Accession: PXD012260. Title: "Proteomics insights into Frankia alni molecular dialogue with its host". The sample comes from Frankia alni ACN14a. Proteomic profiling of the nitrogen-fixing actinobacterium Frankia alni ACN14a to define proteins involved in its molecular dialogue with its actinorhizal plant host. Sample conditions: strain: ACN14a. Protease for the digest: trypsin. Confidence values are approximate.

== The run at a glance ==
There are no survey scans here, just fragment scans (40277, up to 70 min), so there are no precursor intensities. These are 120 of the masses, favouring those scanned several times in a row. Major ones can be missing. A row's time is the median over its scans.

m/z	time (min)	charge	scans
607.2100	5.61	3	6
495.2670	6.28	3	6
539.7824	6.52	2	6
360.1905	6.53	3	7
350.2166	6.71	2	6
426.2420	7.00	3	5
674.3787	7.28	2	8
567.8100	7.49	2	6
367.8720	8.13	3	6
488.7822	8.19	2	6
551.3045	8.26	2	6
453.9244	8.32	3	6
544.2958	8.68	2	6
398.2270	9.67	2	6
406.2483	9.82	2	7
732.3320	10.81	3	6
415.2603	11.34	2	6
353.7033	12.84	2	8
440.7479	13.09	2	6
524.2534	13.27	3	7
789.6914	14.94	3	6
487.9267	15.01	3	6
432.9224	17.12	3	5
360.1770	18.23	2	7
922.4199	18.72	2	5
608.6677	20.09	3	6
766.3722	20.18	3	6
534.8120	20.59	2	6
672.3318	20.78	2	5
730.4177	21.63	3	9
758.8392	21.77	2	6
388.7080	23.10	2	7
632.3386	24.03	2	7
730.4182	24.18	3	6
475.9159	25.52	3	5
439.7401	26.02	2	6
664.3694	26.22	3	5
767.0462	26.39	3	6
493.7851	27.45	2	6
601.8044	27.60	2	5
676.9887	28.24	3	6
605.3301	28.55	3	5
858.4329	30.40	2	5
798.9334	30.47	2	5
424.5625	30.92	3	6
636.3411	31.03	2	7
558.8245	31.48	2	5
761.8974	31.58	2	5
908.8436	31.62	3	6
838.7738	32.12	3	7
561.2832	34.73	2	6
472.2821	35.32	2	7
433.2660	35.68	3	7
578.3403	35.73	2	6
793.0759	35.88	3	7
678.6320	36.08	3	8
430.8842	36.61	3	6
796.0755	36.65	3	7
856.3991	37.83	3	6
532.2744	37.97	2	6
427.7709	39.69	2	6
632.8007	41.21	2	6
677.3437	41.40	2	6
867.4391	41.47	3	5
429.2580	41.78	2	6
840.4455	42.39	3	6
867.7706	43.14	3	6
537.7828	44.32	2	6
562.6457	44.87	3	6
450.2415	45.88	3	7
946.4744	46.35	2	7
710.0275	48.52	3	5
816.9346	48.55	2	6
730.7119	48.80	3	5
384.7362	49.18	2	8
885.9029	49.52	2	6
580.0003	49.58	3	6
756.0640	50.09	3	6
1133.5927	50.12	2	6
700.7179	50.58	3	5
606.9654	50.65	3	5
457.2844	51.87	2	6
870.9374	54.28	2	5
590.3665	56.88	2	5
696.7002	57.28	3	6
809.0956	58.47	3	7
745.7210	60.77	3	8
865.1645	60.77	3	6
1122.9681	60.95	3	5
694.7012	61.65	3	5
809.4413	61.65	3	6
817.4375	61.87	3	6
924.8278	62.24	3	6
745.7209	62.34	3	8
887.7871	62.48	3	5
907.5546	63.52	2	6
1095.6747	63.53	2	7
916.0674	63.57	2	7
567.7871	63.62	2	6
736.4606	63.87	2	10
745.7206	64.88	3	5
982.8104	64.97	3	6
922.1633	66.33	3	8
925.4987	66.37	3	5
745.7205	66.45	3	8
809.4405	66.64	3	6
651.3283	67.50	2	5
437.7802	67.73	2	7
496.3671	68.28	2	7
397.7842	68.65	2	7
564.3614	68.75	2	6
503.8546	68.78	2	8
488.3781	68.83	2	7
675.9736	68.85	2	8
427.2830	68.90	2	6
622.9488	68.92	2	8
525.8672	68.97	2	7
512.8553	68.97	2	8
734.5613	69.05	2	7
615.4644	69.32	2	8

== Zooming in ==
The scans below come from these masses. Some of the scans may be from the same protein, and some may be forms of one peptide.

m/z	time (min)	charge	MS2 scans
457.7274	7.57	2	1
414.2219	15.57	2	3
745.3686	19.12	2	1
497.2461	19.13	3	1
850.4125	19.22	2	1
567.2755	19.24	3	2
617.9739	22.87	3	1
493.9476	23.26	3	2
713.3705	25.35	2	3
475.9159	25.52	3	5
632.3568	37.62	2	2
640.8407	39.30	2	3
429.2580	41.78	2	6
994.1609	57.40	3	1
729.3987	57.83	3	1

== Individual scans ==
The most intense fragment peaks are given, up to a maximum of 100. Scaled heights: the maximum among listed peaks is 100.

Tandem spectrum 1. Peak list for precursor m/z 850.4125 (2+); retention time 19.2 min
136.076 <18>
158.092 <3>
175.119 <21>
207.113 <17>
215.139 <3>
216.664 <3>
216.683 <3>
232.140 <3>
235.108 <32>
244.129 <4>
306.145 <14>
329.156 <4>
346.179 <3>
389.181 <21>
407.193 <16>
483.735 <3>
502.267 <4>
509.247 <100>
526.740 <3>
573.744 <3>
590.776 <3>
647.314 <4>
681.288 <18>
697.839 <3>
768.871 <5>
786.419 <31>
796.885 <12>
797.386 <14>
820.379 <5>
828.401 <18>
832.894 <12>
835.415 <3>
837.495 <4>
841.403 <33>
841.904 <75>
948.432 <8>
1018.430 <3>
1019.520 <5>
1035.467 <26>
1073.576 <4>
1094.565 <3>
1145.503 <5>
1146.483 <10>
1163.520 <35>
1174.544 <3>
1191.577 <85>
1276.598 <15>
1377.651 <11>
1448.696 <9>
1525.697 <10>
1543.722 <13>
Ion assignments:
ion	m/z
y1+ +R	175.119
y2+ +G	232.140
y3+ +N	346.179
y4+ +Y	509.247
y6+ +GD	681.288
y9++ +SQR	526.740
y10++ +Q	590.776
y11++ +I	647.314
y12++ +T	697.839
y14++ +AA	768.871
b2+ +YA	235.108
b3+ +A	306.145
b4+ +T	407.193
b9+	1019.520
b11+ +GD	1191.577
b14+ +YNG	1525.697
y1-NH3+	158.092
y3-NH3+	329.156
y7-NH3+	820.379
y8-NH3+	948.432
y9-NH3+	1035.467
y10-NH3+	1163.520
y11-NH3+	1276.598
y12-NH3+	1377.651
y13-NH3+	1448.696
b4-H2O+	389.181
b5-H2O+	502.267
b11-NH3+	1174.544
a2+	207.113
precursor-H2O++	841.403
precursor-NH3++	841.904
int TI	215.139
int AAT	244.129
immonium Y	136.076
Top candidate: YAATIQSQRGDYNGR [very strong, 99%]

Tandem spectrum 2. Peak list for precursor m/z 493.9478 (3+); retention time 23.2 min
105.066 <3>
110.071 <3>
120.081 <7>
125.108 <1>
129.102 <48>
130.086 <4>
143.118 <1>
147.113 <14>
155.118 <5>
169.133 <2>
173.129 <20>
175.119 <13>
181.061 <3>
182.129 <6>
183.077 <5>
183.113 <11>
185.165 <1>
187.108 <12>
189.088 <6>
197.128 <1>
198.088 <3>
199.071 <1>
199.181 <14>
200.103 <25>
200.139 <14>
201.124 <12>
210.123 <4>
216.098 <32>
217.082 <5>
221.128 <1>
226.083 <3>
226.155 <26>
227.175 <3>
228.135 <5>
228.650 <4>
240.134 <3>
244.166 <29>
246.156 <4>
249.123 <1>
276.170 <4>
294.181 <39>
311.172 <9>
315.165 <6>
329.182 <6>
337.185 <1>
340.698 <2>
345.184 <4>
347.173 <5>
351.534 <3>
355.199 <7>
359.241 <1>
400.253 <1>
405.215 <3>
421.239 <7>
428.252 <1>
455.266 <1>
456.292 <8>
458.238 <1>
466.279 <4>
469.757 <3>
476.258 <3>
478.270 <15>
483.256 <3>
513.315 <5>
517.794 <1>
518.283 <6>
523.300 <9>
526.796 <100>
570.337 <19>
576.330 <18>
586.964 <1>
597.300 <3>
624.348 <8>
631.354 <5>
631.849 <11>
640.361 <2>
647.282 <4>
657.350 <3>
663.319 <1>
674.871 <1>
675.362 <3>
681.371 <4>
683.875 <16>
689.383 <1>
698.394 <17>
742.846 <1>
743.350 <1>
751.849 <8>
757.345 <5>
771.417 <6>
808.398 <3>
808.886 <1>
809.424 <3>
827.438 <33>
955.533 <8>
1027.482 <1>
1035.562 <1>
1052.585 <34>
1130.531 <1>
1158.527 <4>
Ion assignments:
ion	m/z
y1+ +R	175.119
y2+ +A	246.156
y3+ +L	359.241
y4+ +P	456.292
y4++	228.650
y5+ +G	513.315
y6+ +G	570.337
y7+ +Q	698.394
y8+ +E	827.438
y9+ +K	955.533
y9++	478.270
y10+ +P	1052.585
y10++	526.796
y11++ +V	576.330
y12++ +Q	640.361
y13++ +S	683.875
b2+ +LS	201.124
b3+ +Q	329.182
b4+ +V	428.252
y7-NH3+	681.371
y8-H2O+	809.424
y8-H2O++	405.215
y9-NH3++	469.757
y10-NH3+	1035.562
y10-H2O++	517.794
y10-NH3++	518.283
y12-H2O++	631.354
y12-NH3++	631.849
y13-H2O++	674.871
y13-NH3++	675.362
b2-H2O+	183.113
b3-H2O+	311.172
a2+	173.129
a4+	400.253
int VP-CO	169.133
int VP	197.128
int SQ-H2O	198.088
int QV-CO	200.139
int SQ	216.098
int PK	226.155
int QV	228.135
int SQV	315.165
int PKE-H2O	337.185
int PKE	355.199
int PKEQ	483.256
int PKEQGG	597.300
Top candidate: LSQVPKEQGGPLAR [very strong, 99%]

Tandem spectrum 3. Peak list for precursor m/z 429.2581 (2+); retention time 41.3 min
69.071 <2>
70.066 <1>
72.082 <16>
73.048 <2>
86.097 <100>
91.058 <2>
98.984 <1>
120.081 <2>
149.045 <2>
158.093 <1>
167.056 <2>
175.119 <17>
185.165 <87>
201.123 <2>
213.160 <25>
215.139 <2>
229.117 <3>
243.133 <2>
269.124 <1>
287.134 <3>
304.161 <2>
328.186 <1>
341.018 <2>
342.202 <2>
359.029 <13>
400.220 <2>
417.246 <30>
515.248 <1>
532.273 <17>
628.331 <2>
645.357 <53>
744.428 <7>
Ion assignments:
ion	m/z
y1+ +R	175.119
y2+ +E	304.161
y3+ +L	417.246
y4+ +D	532.273
y5+ +L	645.357
y6+ +V	744.428
b2+ +IV	213.160
y1-NH3+	158.093
y2-NH3+	287.134
y3-NH3+	400.220
y4-NH3+	515.248
y5-NH3+	628.331
a2+	185.165
int LD-CO	201.123
int LE-CO	215.139
int LD	229.117
int LE	243.133
int VLD	328.186
int LDL	342.202
immonium V	72.082
immonium L/I	86.097
Top candidate: IVLDLER [very strong, 99%]

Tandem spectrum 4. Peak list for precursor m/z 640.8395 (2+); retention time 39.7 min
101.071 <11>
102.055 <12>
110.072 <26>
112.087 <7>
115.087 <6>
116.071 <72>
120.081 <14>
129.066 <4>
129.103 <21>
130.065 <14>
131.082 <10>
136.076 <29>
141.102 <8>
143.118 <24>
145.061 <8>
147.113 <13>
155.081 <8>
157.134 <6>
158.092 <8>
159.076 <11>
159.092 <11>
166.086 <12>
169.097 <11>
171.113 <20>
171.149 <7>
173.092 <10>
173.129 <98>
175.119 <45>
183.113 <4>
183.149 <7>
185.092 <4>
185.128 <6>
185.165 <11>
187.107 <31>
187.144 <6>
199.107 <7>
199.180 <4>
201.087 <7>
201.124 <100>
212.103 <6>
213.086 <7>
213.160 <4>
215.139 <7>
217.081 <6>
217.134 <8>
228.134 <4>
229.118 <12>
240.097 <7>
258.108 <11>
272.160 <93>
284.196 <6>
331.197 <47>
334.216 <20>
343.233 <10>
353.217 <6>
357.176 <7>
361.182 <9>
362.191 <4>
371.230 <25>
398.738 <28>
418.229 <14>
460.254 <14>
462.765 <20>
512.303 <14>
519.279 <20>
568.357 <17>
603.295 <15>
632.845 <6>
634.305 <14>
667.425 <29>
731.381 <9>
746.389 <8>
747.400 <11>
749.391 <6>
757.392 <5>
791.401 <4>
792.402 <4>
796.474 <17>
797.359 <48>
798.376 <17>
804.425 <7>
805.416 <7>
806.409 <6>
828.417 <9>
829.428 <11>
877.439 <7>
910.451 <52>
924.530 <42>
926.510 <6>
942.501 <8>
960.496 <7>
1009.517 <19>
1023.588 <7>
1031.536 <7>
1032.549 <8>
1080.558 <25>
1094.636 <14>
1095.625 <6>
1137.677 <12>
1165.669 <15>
Ion assignments:
ion	m/z
y1+ +K	147.113
y3+ +PS	331.197
y4+ +S	418.229
y5+ +T	519.279
y6+ +D	634.305
y8+ +IY	910.451
y9+ +V	1009.517
y10+ +A	1080.558
b2+ +SL	201.124
b3+ +A	272.160
b4+ +V	371.230
y1-H2O+	129.103
b2-H2O+	183.113
b4-H2O+	353.217
a2+	173.129
a4+	343.233
int LAV	284.196
immonium Y	136.076
Top candidate: SLAVIYDTSPSK [very strong, 99%]

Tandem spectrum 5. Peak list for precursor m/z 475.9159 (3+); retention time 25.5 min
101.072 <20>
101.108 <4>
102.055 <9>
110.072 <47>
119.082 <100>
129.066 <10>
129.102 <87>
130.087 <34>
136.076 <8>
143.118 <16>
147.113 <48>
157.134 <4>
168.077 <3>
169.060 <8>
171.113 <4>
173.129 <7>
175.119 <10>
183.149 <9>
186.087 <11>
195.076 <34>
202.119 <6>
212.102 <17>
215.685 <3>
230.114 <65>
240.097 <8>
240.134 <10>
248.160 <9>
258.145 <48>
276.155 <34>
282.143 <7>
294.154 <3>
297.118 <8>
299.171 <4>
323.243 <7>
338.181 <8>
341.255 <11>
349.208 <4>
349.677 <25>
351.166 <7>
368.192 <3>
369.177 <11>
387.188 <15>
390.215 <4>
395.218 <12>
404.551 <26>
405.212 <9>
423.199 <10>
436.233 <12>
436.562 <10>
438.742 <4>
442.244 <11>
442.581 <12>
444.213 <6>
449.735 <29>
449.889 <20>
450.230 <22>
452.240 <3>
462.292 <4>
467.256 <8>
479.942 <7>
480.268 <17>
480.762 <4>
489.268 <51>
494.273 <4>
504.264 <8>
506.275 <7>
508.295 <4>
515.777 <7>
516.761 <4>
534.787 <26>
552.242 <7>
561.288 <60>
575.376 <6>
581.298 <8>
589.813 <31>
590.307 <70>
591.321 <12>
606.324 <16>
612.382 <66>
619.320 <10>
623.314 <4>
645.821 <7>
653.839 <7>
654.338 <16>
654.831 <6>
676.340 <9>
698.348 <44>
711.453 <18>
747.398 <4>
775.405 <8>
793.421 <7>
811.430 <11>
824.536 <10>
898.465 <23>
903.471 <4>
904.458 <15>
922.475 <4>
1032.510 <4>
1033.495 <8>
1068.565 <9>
Ion assignments:
ion	m/z
y1+ +K	147.113
y2+ +E	276.155
y4+ +VE	504.264
y5+ +G	561.288
y6+ +H	698.348
y6++	349.677
y7+ +L	811.430
y8+ +S	898.465
y8++	449.735
y9++ +L	506.275
y10+ +G	1068.565
y10++	534.787
b2+ +TQ	230.114
b9+	922.475
y1-H2O+	129.102
y1-NH3+	130.087
y2-H2O+	258.145
y3-H2O+	387.188
y7-H2O+	793.421
y11-H2O++	589.813
y11-NH3++	590.307
y12-H2O++	653.839
y12-NH3++	654.338
b2-H2O+	212.102
b9-H2O+	904.458
a2+	202.119
int GL-CO	143.118
int GL	171.113
int QG	186.087
int HGV	294.154
int QGL	299.171
int SLH	338.181
int HGVE	423.199
immonium Q	101.072
immonium K	101.108
immonium E	102.055
immonium H	110.072
Top candidate: TQQGLSLHGVEEK [very strong, 99%]

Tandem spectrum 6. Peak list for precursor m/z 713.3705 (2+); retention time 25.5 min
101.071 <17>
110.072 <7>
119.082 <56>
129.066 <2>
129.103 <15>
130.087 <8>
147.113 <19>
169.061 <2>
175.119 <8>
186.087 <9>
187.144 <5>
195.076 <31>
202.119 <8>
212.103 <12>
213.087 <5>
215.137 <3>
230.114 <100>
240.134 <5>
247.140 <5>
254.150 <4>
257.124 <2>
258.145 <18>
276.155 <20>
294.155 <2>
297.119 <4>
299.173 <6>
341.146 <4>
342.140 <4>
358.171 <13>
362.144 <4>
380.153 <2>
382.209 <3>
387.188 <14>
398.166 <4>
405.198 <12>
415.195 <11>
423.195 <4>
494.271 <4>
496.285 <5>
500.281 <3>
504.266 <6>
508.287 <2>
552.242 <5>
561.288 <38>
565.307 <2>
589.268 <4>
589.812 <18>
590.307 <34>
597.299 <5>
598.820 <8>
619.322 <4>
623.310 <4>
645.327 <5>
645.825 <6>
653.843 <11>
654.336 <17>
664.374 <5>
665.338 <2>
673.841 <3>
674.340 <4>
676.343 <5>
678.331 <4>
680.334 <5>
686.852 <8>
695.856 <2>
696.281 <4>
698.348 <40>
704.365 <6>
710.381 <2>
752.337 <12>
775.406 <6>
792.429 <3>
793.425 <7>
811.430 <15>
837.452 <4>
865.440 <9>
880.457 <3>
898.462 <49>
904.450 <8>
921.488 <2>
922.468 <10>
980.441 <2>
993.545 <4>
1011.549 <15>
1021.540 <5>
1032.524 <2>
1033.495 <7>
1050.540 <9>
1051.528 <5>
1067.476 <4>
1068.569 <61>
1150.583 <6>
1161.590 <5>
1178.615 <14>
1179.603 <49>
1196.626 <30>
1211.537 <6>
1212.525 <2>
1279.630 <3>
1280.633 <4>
The same neutral mass as scan 5, at another charge and at about the same time. Recurring here: that scan's y1+, y2+, y4+, y5+, y6+, y7+, y8+ and y10+.
Ion assignments:
ion	m/z
y1+ +K	147.113
y2+ +E	276.155
y3+ +E	405.198
y4+ +V	504.266
y5+ +G	561.288
y6+ +H	698.348
y7+ +L	811.430
y8+ +S	898.462
y9+ +L	1011.549
y10+ +G	1068.569
y11+ +Q	1196.626
y11++	598.820
b2+ +TQ	230.114
b3+ +Q	358.171
b4+ +G	415.195
b9+	922.468
b10+ +V	1021.540
b11+ +E	1150.583
b12+ +E	1279.630
y1-H2O+	129.103
y1-NH3+	130.087
y2-H2O+	258.145
y3-H2O+	387.188
y6-H2O+	680.334
y7-H2O+	793.425
y8-H2O+	880.457
y9-H2O+	993.545
y11-H2O+	1178.615
y11-NH3+	1179.603
y11-H2O++	589.812
y11-NH3++	590.307
y12-H2O++	653.843
y12-NH3++	654.336
b2-H2O+	212.103
b2-NH3+	213.087
b3-NH3+	341.146
b4-NH3+	398.166
b6-H2O+	597.299
b7-H2O+	710.381
a2+	202.119
precursor-H2O++	704.365
int QG	186.087
int QQ	257.124
int HGV	294.155
int QGL	299.173
int HGVE	423.195
immonium Q	101.071
immonium H	110.072
b12+ 13C	1280.633
Top candidate: TQQGLSLHGVEEK [very strong, 99%]
Likely interfering peptide: LTGSSDLYENNGR (2+), giving y1+ 175.119, b2+ 215.137, y5+ 589.268, b7+ 674.340, y8+ 980.441, y9+ 1067.476

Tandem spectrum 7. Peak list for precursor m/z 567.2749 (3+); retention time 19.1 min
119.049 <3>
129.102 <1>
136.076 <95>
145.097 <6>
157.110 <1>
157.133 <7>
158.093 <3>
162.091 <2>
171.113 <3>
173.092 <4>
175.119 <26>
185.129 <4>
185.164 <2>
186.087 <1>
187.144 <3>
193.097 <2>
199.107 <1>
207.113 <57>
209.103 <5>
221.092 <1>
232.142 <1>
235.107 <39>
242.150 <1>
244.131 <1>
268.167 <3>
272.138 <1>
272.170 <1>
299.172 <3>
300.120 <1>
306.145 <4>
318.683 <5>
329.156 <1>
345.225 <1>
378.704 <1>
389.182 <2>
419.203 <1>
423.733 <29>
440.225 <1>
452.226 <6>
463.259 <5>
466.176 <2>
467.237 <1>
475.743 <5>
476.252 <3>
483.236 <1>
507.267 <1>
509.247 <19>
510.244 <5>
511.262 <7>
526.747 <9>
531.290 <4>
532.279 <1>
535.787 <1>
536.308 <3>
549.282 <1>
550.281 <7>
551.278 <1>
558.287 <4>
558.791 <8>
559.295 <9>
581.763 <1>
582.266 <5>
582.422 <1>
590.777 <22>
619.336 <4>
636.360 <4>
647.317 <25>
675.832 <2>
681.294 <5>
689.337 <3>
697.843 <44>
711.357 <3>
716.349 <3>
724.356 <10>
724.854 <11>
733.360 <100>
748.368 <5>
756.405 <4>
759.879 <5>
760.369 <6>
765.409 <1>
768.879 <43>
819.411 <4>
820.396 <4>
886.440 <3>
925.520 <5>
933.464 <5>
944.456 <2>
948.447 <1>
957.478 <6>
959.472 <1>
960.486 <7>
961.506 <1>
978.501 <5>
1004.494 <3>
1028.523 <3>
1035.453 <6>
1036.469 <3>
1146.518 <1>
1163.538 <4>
The same neutral mass as scan 1, in a different charge state and at about the same time. Recurring here: that scan's y2+, y4+, y6+, y9++, y10++, y11++, y12++ and y14++.
Ion assignments:
ion	m/z
y1+ +R	175.119
y2+ +G	232.142
y4+ +YN	509.247
y6+ +GD	681.294
y7++ +R	419.203
y8++ +Q	483.236
y9++ +S	526.747
y10++ +Q	590.777
y11++ +I	647.317
y12++ +T	697.843
y13++ +A	733.360
y14++ +A	768.879
b2+ +YA	235.107
b3+ +A	306.145
y1-H2O+	157.110
y1-NH3+	158.093
y3-NH3+	329.156
y9-NH3+	1035.453
y10-NH3++	582.266
y13-H2O++	724.356
y13-NH3++	724.854
y14-H2O++	759.879
y14-NH3++	760.369
b4-H2O+	389.182
a2+	207.113
int AT-CO	145.097
int AT	173.092
int IQ	242.150
int AAT	244.131
immonium Y	136.076
Top candidate: YAATIQSQRGDYNGR [very strong, 99%]

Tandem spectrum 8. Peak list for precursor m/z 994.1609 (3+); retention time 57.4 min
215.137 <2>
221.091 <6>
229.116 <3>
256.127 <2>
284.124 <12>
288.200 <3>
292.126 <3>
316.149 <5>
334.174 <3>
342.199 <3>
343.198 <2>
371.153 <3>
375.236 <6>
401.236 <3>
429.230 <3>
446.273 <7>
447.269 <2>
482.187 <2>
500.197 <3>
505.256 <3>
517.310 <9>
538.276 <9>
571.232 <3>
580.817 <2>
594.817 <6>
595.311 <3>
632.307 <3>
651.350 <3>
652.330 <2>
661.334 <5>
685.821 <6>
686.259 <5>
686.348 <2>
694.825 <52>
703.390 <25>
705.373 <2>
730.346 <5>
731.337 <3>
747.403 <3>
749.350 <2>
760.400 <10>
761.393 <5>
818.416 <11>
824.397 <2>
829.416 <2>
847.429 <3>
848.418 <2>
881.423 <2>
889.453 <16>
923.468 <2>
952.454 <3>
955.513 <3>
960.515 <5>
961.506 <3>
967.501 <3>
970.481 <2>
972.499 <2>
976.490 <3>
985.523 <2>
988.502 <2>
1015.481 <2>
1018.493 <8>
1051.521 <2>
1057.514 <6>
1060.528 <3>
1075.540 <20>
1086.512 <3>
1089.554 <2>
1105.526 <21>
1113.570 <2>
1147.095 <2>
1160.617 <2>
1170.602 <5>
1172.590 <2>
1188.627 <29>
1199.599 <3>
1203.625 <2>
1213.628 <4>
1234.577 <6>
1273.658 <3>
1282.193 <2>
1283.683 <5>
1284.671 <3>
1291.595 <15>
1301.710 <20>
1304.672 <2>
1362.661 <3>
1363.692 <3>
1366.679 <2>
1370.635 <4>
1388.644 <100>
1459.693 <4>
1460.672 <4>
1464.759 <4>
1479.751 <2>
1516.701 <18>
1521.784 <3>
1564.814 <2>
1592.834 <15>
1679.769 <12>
Ion assignments:
ion	m/z
y2+ +LR	288.200
y3+ +S	375.236
y4+ +A	446.273
y5+ +A	517.310
y6+ +W	703.390
y7+ +D	818.416
y8+ +A	889.453
y9+ +E	1018.493
y10+ +S	1105.526
y11+ +E	1234.577
y12+ +G	1291.595
y13+ +P	1388.644
y13++	694.825
y14+ +A	1459.693
y14++	730.346
y15+ +G	1516.701
y16+ +Y	1679.769
y25++	1362.661
b6+	661.334
b7+ +V	760.400
b8+ +S	847.429
b9+ +L	960.515
b10+ +D	1075.540
b10++	538.276
b11+ +L	1188.627
b11++	594.817
b12+ +I	1301.710
b13+ +Y	1464.759
b14+ +G	1521.784
b14++	761.393
b15+ +A	1592.834
y6-H2O++	343.198
y13-H2O+	1370.635
y13-H2O++	685.821
b8-H2O+	829.416
b12-NH3+	1284.671
int YG	221.091
int LD	229.116
int PGE	284.124
int SLD	316.149
int IYG	334.174
int PGESE	500.197
int PGESEA	571.232
Top candidate: KAGFEQVSLDLIYGAPGESEADWAASLR [very strong, 99%]

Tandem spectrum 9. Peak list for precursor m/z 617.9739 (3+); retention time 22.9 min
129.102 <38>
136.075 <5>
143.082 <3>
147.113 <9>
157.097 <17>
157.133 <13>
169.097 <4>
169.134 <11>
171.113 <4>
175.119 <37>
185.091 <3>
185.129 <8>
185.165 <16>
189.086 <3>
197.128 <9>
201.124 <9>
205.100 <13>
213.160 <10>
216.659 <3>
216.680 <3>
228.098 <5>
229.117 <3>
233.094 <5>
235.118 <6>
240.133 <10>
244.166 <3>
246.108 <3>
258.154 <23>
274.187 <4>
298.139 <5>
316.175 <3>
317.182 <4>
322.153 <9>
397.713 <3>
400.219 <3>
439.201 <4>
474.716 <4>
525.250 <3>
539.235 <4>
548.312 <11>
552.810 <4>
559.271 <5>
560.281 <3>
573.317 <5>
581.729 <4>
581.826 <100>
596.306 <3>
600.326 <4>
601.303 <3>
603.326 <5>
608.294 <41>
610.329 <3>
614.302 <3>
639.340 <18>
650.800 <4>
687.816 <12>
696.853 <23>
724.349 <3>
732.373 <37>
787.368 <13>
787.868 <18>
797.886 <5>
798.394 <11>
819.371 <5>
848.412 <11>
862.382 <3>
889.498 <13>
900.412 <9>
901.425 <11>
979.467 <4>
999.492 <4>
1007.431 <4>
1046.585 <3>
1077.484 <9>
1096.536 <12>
Ion assignments:
ion	m/z
y1+ +R	175.119
y11++	581.826
y12++ +D	639.340
y13++ +D	696.853
y14++ +A	732.373
y15++ +M	797.886
y16++ +T	848.412
b2+ +GV	157.097
y2-H2O+	258.154
y11-NH3++	573.317
b3-H2O+	240.133
a2+	129.102
int PA	169.097
int PV-CO	169.134
int PV	197.128
int VT	201.124
int TM-CO	205.100
int TM	233.094
Top candidate: GVTMADDPVTAHRPAGTR [strong, 90%]

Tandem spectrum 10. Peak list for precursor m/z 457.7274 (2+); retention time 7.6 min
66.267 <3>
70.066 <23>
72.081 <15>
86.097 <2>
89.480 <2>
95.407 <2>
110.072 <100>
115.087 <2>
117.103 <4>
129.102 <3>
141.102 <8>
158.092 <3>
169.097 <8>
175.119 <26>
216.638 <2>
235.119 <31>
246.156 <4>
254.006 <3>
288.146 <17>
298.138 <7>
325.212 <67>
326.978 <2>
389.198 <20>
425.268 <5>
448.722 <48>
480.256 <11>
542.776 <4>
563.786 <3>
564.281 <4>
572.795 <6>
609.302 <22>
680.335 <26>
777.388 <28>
Ion assignments:
ion	m/z
y1+ +R	175.119
y2+ +A	246.156
y4+ +YA	480.256
y5+ +E	609.302
y6+ +A	680.335
y7+ +P	777.388
y7++	389.198
b2+ +HP	235.119
y1-NH3+	158.092
b3-H2O+	288.146
precursor-H2O++	448.722
int PA-CO	141.102
int PA	169.097
int PAE	298.138
immonium P	70.066
immonium H	110.072
Top candidate: HPAEYAAR [very strong, 99%]

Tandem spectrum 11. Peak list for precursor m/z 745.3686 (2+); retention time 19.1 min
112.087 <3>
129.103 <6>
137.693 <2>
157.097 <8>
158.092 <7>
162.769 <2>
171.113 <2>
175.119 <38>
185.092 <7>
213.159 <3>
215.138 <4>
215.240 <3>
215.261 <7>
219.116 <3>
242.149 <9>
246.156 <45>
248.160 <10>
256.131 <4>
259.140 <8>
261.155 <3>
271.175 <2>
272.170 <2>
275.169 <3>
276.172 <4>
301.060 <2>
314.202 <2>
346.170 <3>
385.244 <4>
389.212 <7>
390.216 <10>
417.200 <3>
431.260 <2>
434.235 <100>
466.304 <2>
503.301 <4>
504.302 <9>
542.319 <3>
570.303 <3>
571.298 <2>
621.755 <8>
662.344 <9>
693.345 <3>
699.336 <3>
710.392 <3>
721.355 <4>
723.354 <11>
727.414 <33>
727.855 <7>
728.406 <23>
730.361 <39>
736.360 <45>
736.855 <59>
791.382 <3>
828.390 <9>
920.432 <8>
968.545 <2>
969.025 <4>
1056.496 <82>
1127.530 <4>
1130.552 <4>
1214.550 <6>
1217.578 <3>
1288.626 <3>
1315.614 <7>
Ion assignments:
ion	m/z
y1+ +R	175.119
y2+ +T	276.172
y4+ +AS	434.235
y6+ +LD	662.344
y7+ +E	791.382
y8+ +E	920.432
b2+ +SP	185.092
b3+ +A	256.131
b6+ +SAR	570.303
b7+ +E	699.336
b8+ +E	828.390
b10+ +LD	1056.496
b11+ +A	1127.530
b12+ +S	1214.550
b13+ +T	1315.614
y1-NH3+	158.092
y2-NH3+	259.140
y3-NH3+	346.170
y10-NH3+	1130.552
y11-NH3+	1217.578
y12-NH3+	1288.626
y13-NH3++	693.345
a2+	157.097
precursor-H2O++	736.360
precursor-NH3++	736.855
immonium R-NH3	112.087
Top candidate: SPASAREELDASTR [very strong, 99%]

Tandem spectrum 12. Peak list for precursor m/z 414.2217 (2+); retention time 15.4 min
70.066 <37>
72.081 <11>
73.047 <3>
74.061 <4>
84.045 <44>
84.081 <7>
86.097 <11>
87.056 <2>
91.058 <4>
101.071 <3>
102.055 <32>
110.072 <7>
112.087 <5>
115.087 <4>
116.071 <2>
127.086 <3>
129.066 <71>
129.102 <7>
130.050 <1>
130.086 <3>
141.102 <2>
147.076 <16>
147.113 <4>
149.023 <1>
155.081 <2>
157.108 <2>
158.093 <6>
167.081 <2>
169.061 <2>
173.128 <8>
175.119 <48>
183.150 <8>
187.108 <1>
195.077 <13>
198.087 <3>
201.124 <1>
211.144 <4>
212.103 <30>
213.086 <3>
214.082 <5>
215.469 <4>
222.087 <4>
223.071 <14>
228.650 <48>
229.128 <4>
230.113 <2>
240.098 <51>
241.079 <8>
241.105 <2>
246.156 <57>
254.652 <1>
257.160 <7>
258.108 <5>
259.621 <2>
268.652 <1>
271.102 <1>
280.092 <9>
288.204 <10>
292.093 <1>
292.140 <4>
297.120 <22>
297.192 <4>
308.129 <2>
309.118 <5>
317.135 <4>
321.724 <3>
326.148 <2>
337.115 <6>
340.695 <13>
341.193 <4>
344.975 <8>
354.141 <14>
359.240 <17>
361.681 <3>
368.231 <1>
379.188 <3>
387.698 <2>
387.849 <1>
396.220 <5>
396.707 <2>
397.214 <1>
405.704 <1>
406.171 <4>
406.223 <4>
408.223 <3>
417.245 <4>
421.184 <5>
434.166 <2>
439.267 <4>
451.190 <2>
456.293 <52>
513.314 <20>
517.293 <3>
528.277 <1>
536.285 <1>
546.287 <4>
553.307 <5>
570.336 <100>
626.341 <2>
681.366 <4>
Compared with scan 2, the neutral mass is about 652.39 Da lighter. The peaks in common include that scan's y1+, y2+, y3+, y4+, y4++, y5+ and y6+.
Ion assignments:
ion	m/z
y1+ +R	175.119
y2+ +A	246.156
y3+ +L	359.240
y4+ +P	456.293
y4++	228.650
y5+ +G	513.314
y5++	257.160
y6+ +G	570.336
b2+ +EQ	258.108
y1-H2O+	157.108
y1-NH3+	158.093
y2-NH3+	229.128
y4-NH3+	439.267
y6-NH3+	553.307
y7-NH3+	681.366
b2-H2O+	240.098
b2-NH3+	241.079
b3-H2O+	297.120
b4-H2O+	354.141
b5-H2O+	451.190
a1+	102.055
a2+	230.113
int GP-CO	127.086
int GP	155.081
int PL-CO	183.150
int PL	211.144
int GGP	212.103
immonium P	70.066
immonium E-H2O	84.045
immonium L/I	86.097
immonium Q	101.071
immonium R-NH3	112.087
Top candidate: EQGGPLAR [very strong, 99%]

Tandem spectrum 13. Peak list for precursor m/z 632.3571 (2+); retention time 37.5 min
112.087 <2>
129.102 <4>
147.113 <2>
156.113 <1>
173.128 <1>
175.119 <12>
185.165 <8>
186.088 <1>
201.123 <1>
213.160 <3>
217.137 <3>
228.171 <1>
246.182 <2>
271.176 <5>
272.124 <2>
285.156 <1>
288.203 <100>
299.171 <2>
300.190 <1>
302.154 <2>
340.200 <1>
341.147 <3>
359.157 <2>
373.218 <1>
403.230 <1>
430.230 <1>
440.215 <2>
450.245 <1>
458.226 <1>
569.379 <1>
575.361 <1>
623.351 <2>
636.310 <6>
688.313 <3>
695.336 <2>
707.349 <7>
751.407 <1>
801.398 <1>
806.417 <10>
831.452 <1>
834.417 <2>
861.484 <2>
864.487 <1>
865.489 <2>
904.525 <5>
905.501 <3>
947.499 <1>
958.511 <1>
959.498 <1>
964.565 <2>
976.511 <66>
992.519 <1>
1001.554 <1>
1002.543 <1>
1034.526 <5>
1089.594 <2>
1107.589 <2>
Ion assignments:
ion	m/z
y1+ +R	175.119
y2+ +L	288.203
y3+ +D	403.230
y5+ +YE	695.336
b2+ +VL	213.160
b3+ +S	300.190
b5+ +IR	569.379
b7+ +YE	861.484
b8+ +D	976.511
b9+ +L	1089.594
y2-NH3+	271.176
y6-NH3+	834.417
y7-NH3+	947.499
y8-NH3+	1034.526
a2+	185.165
precursor-H2O++	623.351
int LS-CO	173.128
int LS	201.123
immonium R-NH3	112.087
Top candidate: VLSIRYEDLR [very strong, 99%]
Likely interfering peptide: VGDSVVAGEAFGR (2+), giving b3+ 272.124, b4+ 359.157, y4+ 450.245, b5+ 458.226, y6+ 636.310, y7+ 707.349, y8+ 806.417, y10+ 992.519

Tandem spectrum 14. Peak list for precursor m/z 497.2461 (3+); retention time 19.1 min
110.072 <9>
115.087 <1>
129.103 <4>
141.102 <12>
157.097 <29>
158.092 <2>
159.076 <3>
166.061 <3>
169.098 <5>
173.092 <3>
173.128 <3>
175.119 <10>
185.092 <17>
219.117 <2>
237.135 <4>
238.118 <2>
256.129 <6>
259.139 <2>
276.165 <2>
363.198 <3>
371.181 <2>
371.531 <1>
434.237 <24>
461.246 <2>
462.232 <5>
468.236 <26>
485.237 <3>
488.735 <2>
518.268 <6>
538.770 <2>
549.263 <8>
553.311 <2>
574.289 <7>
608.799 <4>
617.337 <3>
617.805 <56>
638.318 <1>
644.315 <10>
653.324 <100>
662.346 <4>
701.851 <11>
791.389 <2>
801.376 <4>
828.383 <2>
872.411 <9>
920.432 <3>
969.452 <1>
Same neutral mass as scan 11, in a different charge state and at about the same time. Shared peaks include scan 11's b3+, b8+, y1+, y2+, y4+, y6+, y7+ and y8+.
Ion assignments:
ion	m/z
y1+ +R	175.119
y2+ +T	276.165
y3+ +S	363.198
y4+ +A	434.237
y5+ +D	549.263
y6+ +L	662.346
y7+ +E	791.389
y8+ +E	920.432
y9++ +R	538.770
y10++ +A	574.289
y11++ +S	617.805
y12++ +A	653.324
y13++ +P	701.851
y13+++	468.236
b2+ +SP	185.092
b3+ +A	256.129
b8+	828.383
y1-NH3+	158.092
y2-NH3+	259.139
y11-H2O++	608.799
y12-H2O++	644.315
b3-H2O+	238.118
b9-H2O++	462.232
a2+	157.097
int PA-CO	141.102
int AS	159.076
int PA	169.098
Top candidate: SPASAREELDASTR [very strong, 99%]

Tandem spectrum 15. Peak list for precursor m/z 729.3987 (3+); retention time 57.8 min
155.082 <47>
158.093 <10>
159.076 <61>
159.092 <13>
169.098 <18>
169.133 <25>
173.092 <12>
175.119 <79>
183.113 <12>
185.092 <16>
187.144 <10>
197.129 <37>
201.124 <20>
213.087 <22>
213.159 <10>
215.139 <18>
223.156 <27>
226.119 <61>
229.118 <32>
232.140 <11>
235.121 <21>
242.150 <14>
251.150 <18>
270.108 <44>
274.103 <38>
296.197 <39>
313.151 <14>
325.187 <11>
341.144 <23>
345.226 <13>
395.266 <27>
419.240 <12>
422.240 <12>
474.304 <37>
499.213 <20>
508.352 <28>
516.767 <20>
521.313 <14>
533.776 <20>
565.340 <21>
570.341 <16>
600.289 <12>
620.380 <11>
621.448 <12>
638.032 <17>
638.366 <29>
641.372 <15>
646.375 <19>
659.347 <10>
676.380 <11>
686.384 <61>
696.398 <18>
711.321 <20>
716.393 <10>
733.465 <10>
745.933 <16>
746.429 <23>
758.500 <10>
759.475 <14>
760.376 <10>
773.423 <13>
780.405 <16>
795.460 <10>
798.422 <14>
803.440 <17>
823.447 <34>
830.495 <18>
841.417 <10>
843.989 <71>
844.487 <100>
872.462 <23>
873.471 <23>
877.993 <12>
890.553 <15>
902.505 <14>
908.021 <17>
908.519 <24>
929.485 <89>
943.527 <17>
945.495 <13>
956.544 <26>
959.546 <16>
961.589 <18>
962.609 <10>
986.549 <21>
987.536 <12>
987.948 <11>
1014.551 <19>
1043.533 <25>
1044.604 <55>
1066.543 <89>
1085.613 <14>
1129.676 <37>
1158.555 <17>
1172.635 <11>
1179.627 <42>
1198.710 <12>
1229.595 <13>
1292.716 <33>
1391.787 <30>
Ion assignments: nothing assigned
Top candidate: not identified

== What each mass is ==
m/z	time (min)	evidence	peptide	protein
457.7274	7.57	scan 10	HPAEYAAR	Heme chaperone HemW (Q0RP79)
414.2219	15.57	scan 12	EQGGPLAR	Transcriptional regulator (DNA-binding protein) (Q0RF75)
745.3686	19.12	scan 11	SPASAREELDASTR	Heme chaperone HemW (Q0RP79)
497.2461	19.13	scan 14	SPASAREELDASTR	Heme chaperone HemW (Q0RP79)
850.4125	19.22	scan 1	YAATIQSQRGDYNGR	Transcriptional regulator (DNA-binding protein) (Q0RF75)
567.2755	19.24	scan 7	YAATIQSQRGDYNGR	Transcriptional regulator (DNA-binding protein) (Q0RF75)
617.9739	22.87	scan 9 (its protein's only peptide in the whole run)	GVTMADDPVTAHRPAGTR	Uncharacterized protein (Q0RG09) (rests on one peptide)
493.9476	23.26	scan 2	LSQVPKEQGGPLAR	Transcriptional regulator (DNA-binding protein) (Q0RF75)
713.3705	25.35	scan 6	TQQGLSLHGVEEK	Transcriptional regulator (DNA-binding protein) (Q0RF75)
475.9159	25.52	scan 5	TQQGLSLHGVEEK	Transcriptional regulator (DNA-binding protein) (Q0RF75)
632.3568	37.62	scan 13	VLSIRYEDLR	Transcriptional regulator (DNA-binding protein) (Q0RF75)
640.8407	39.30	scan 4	SLAVIYDTSPSK	Transcriptional regulator (DNA-binding protein) (Q0RF75)
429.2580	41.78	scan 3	IVLDLER	Transcriptional regulator (DNA-binding protein) (Q0RF75)
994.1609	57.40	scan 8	KAGFEQVSLDLIYGAPGESEADWAASLR	Heme chaperone HemW (Q0RP79)
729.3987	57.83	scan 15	unassigned	-

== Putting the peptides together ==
- Scans 1, 2, 3, 4, 5, 6, 7, 12 and 13: 7 peptides of Transcriptional regulator (DNA-binding protein) (FRAAL5240, Q0RF75). These scans cover residues 21-33 and 88-145 of its 169 residues.
- Scans 8, 10, 11 and 14: 3 peptides of Heme chaperone HemW (FRAAL2005, Q0RP79). These scans cover residues 186-213, 318-325 and 331-344 of its 411 residues.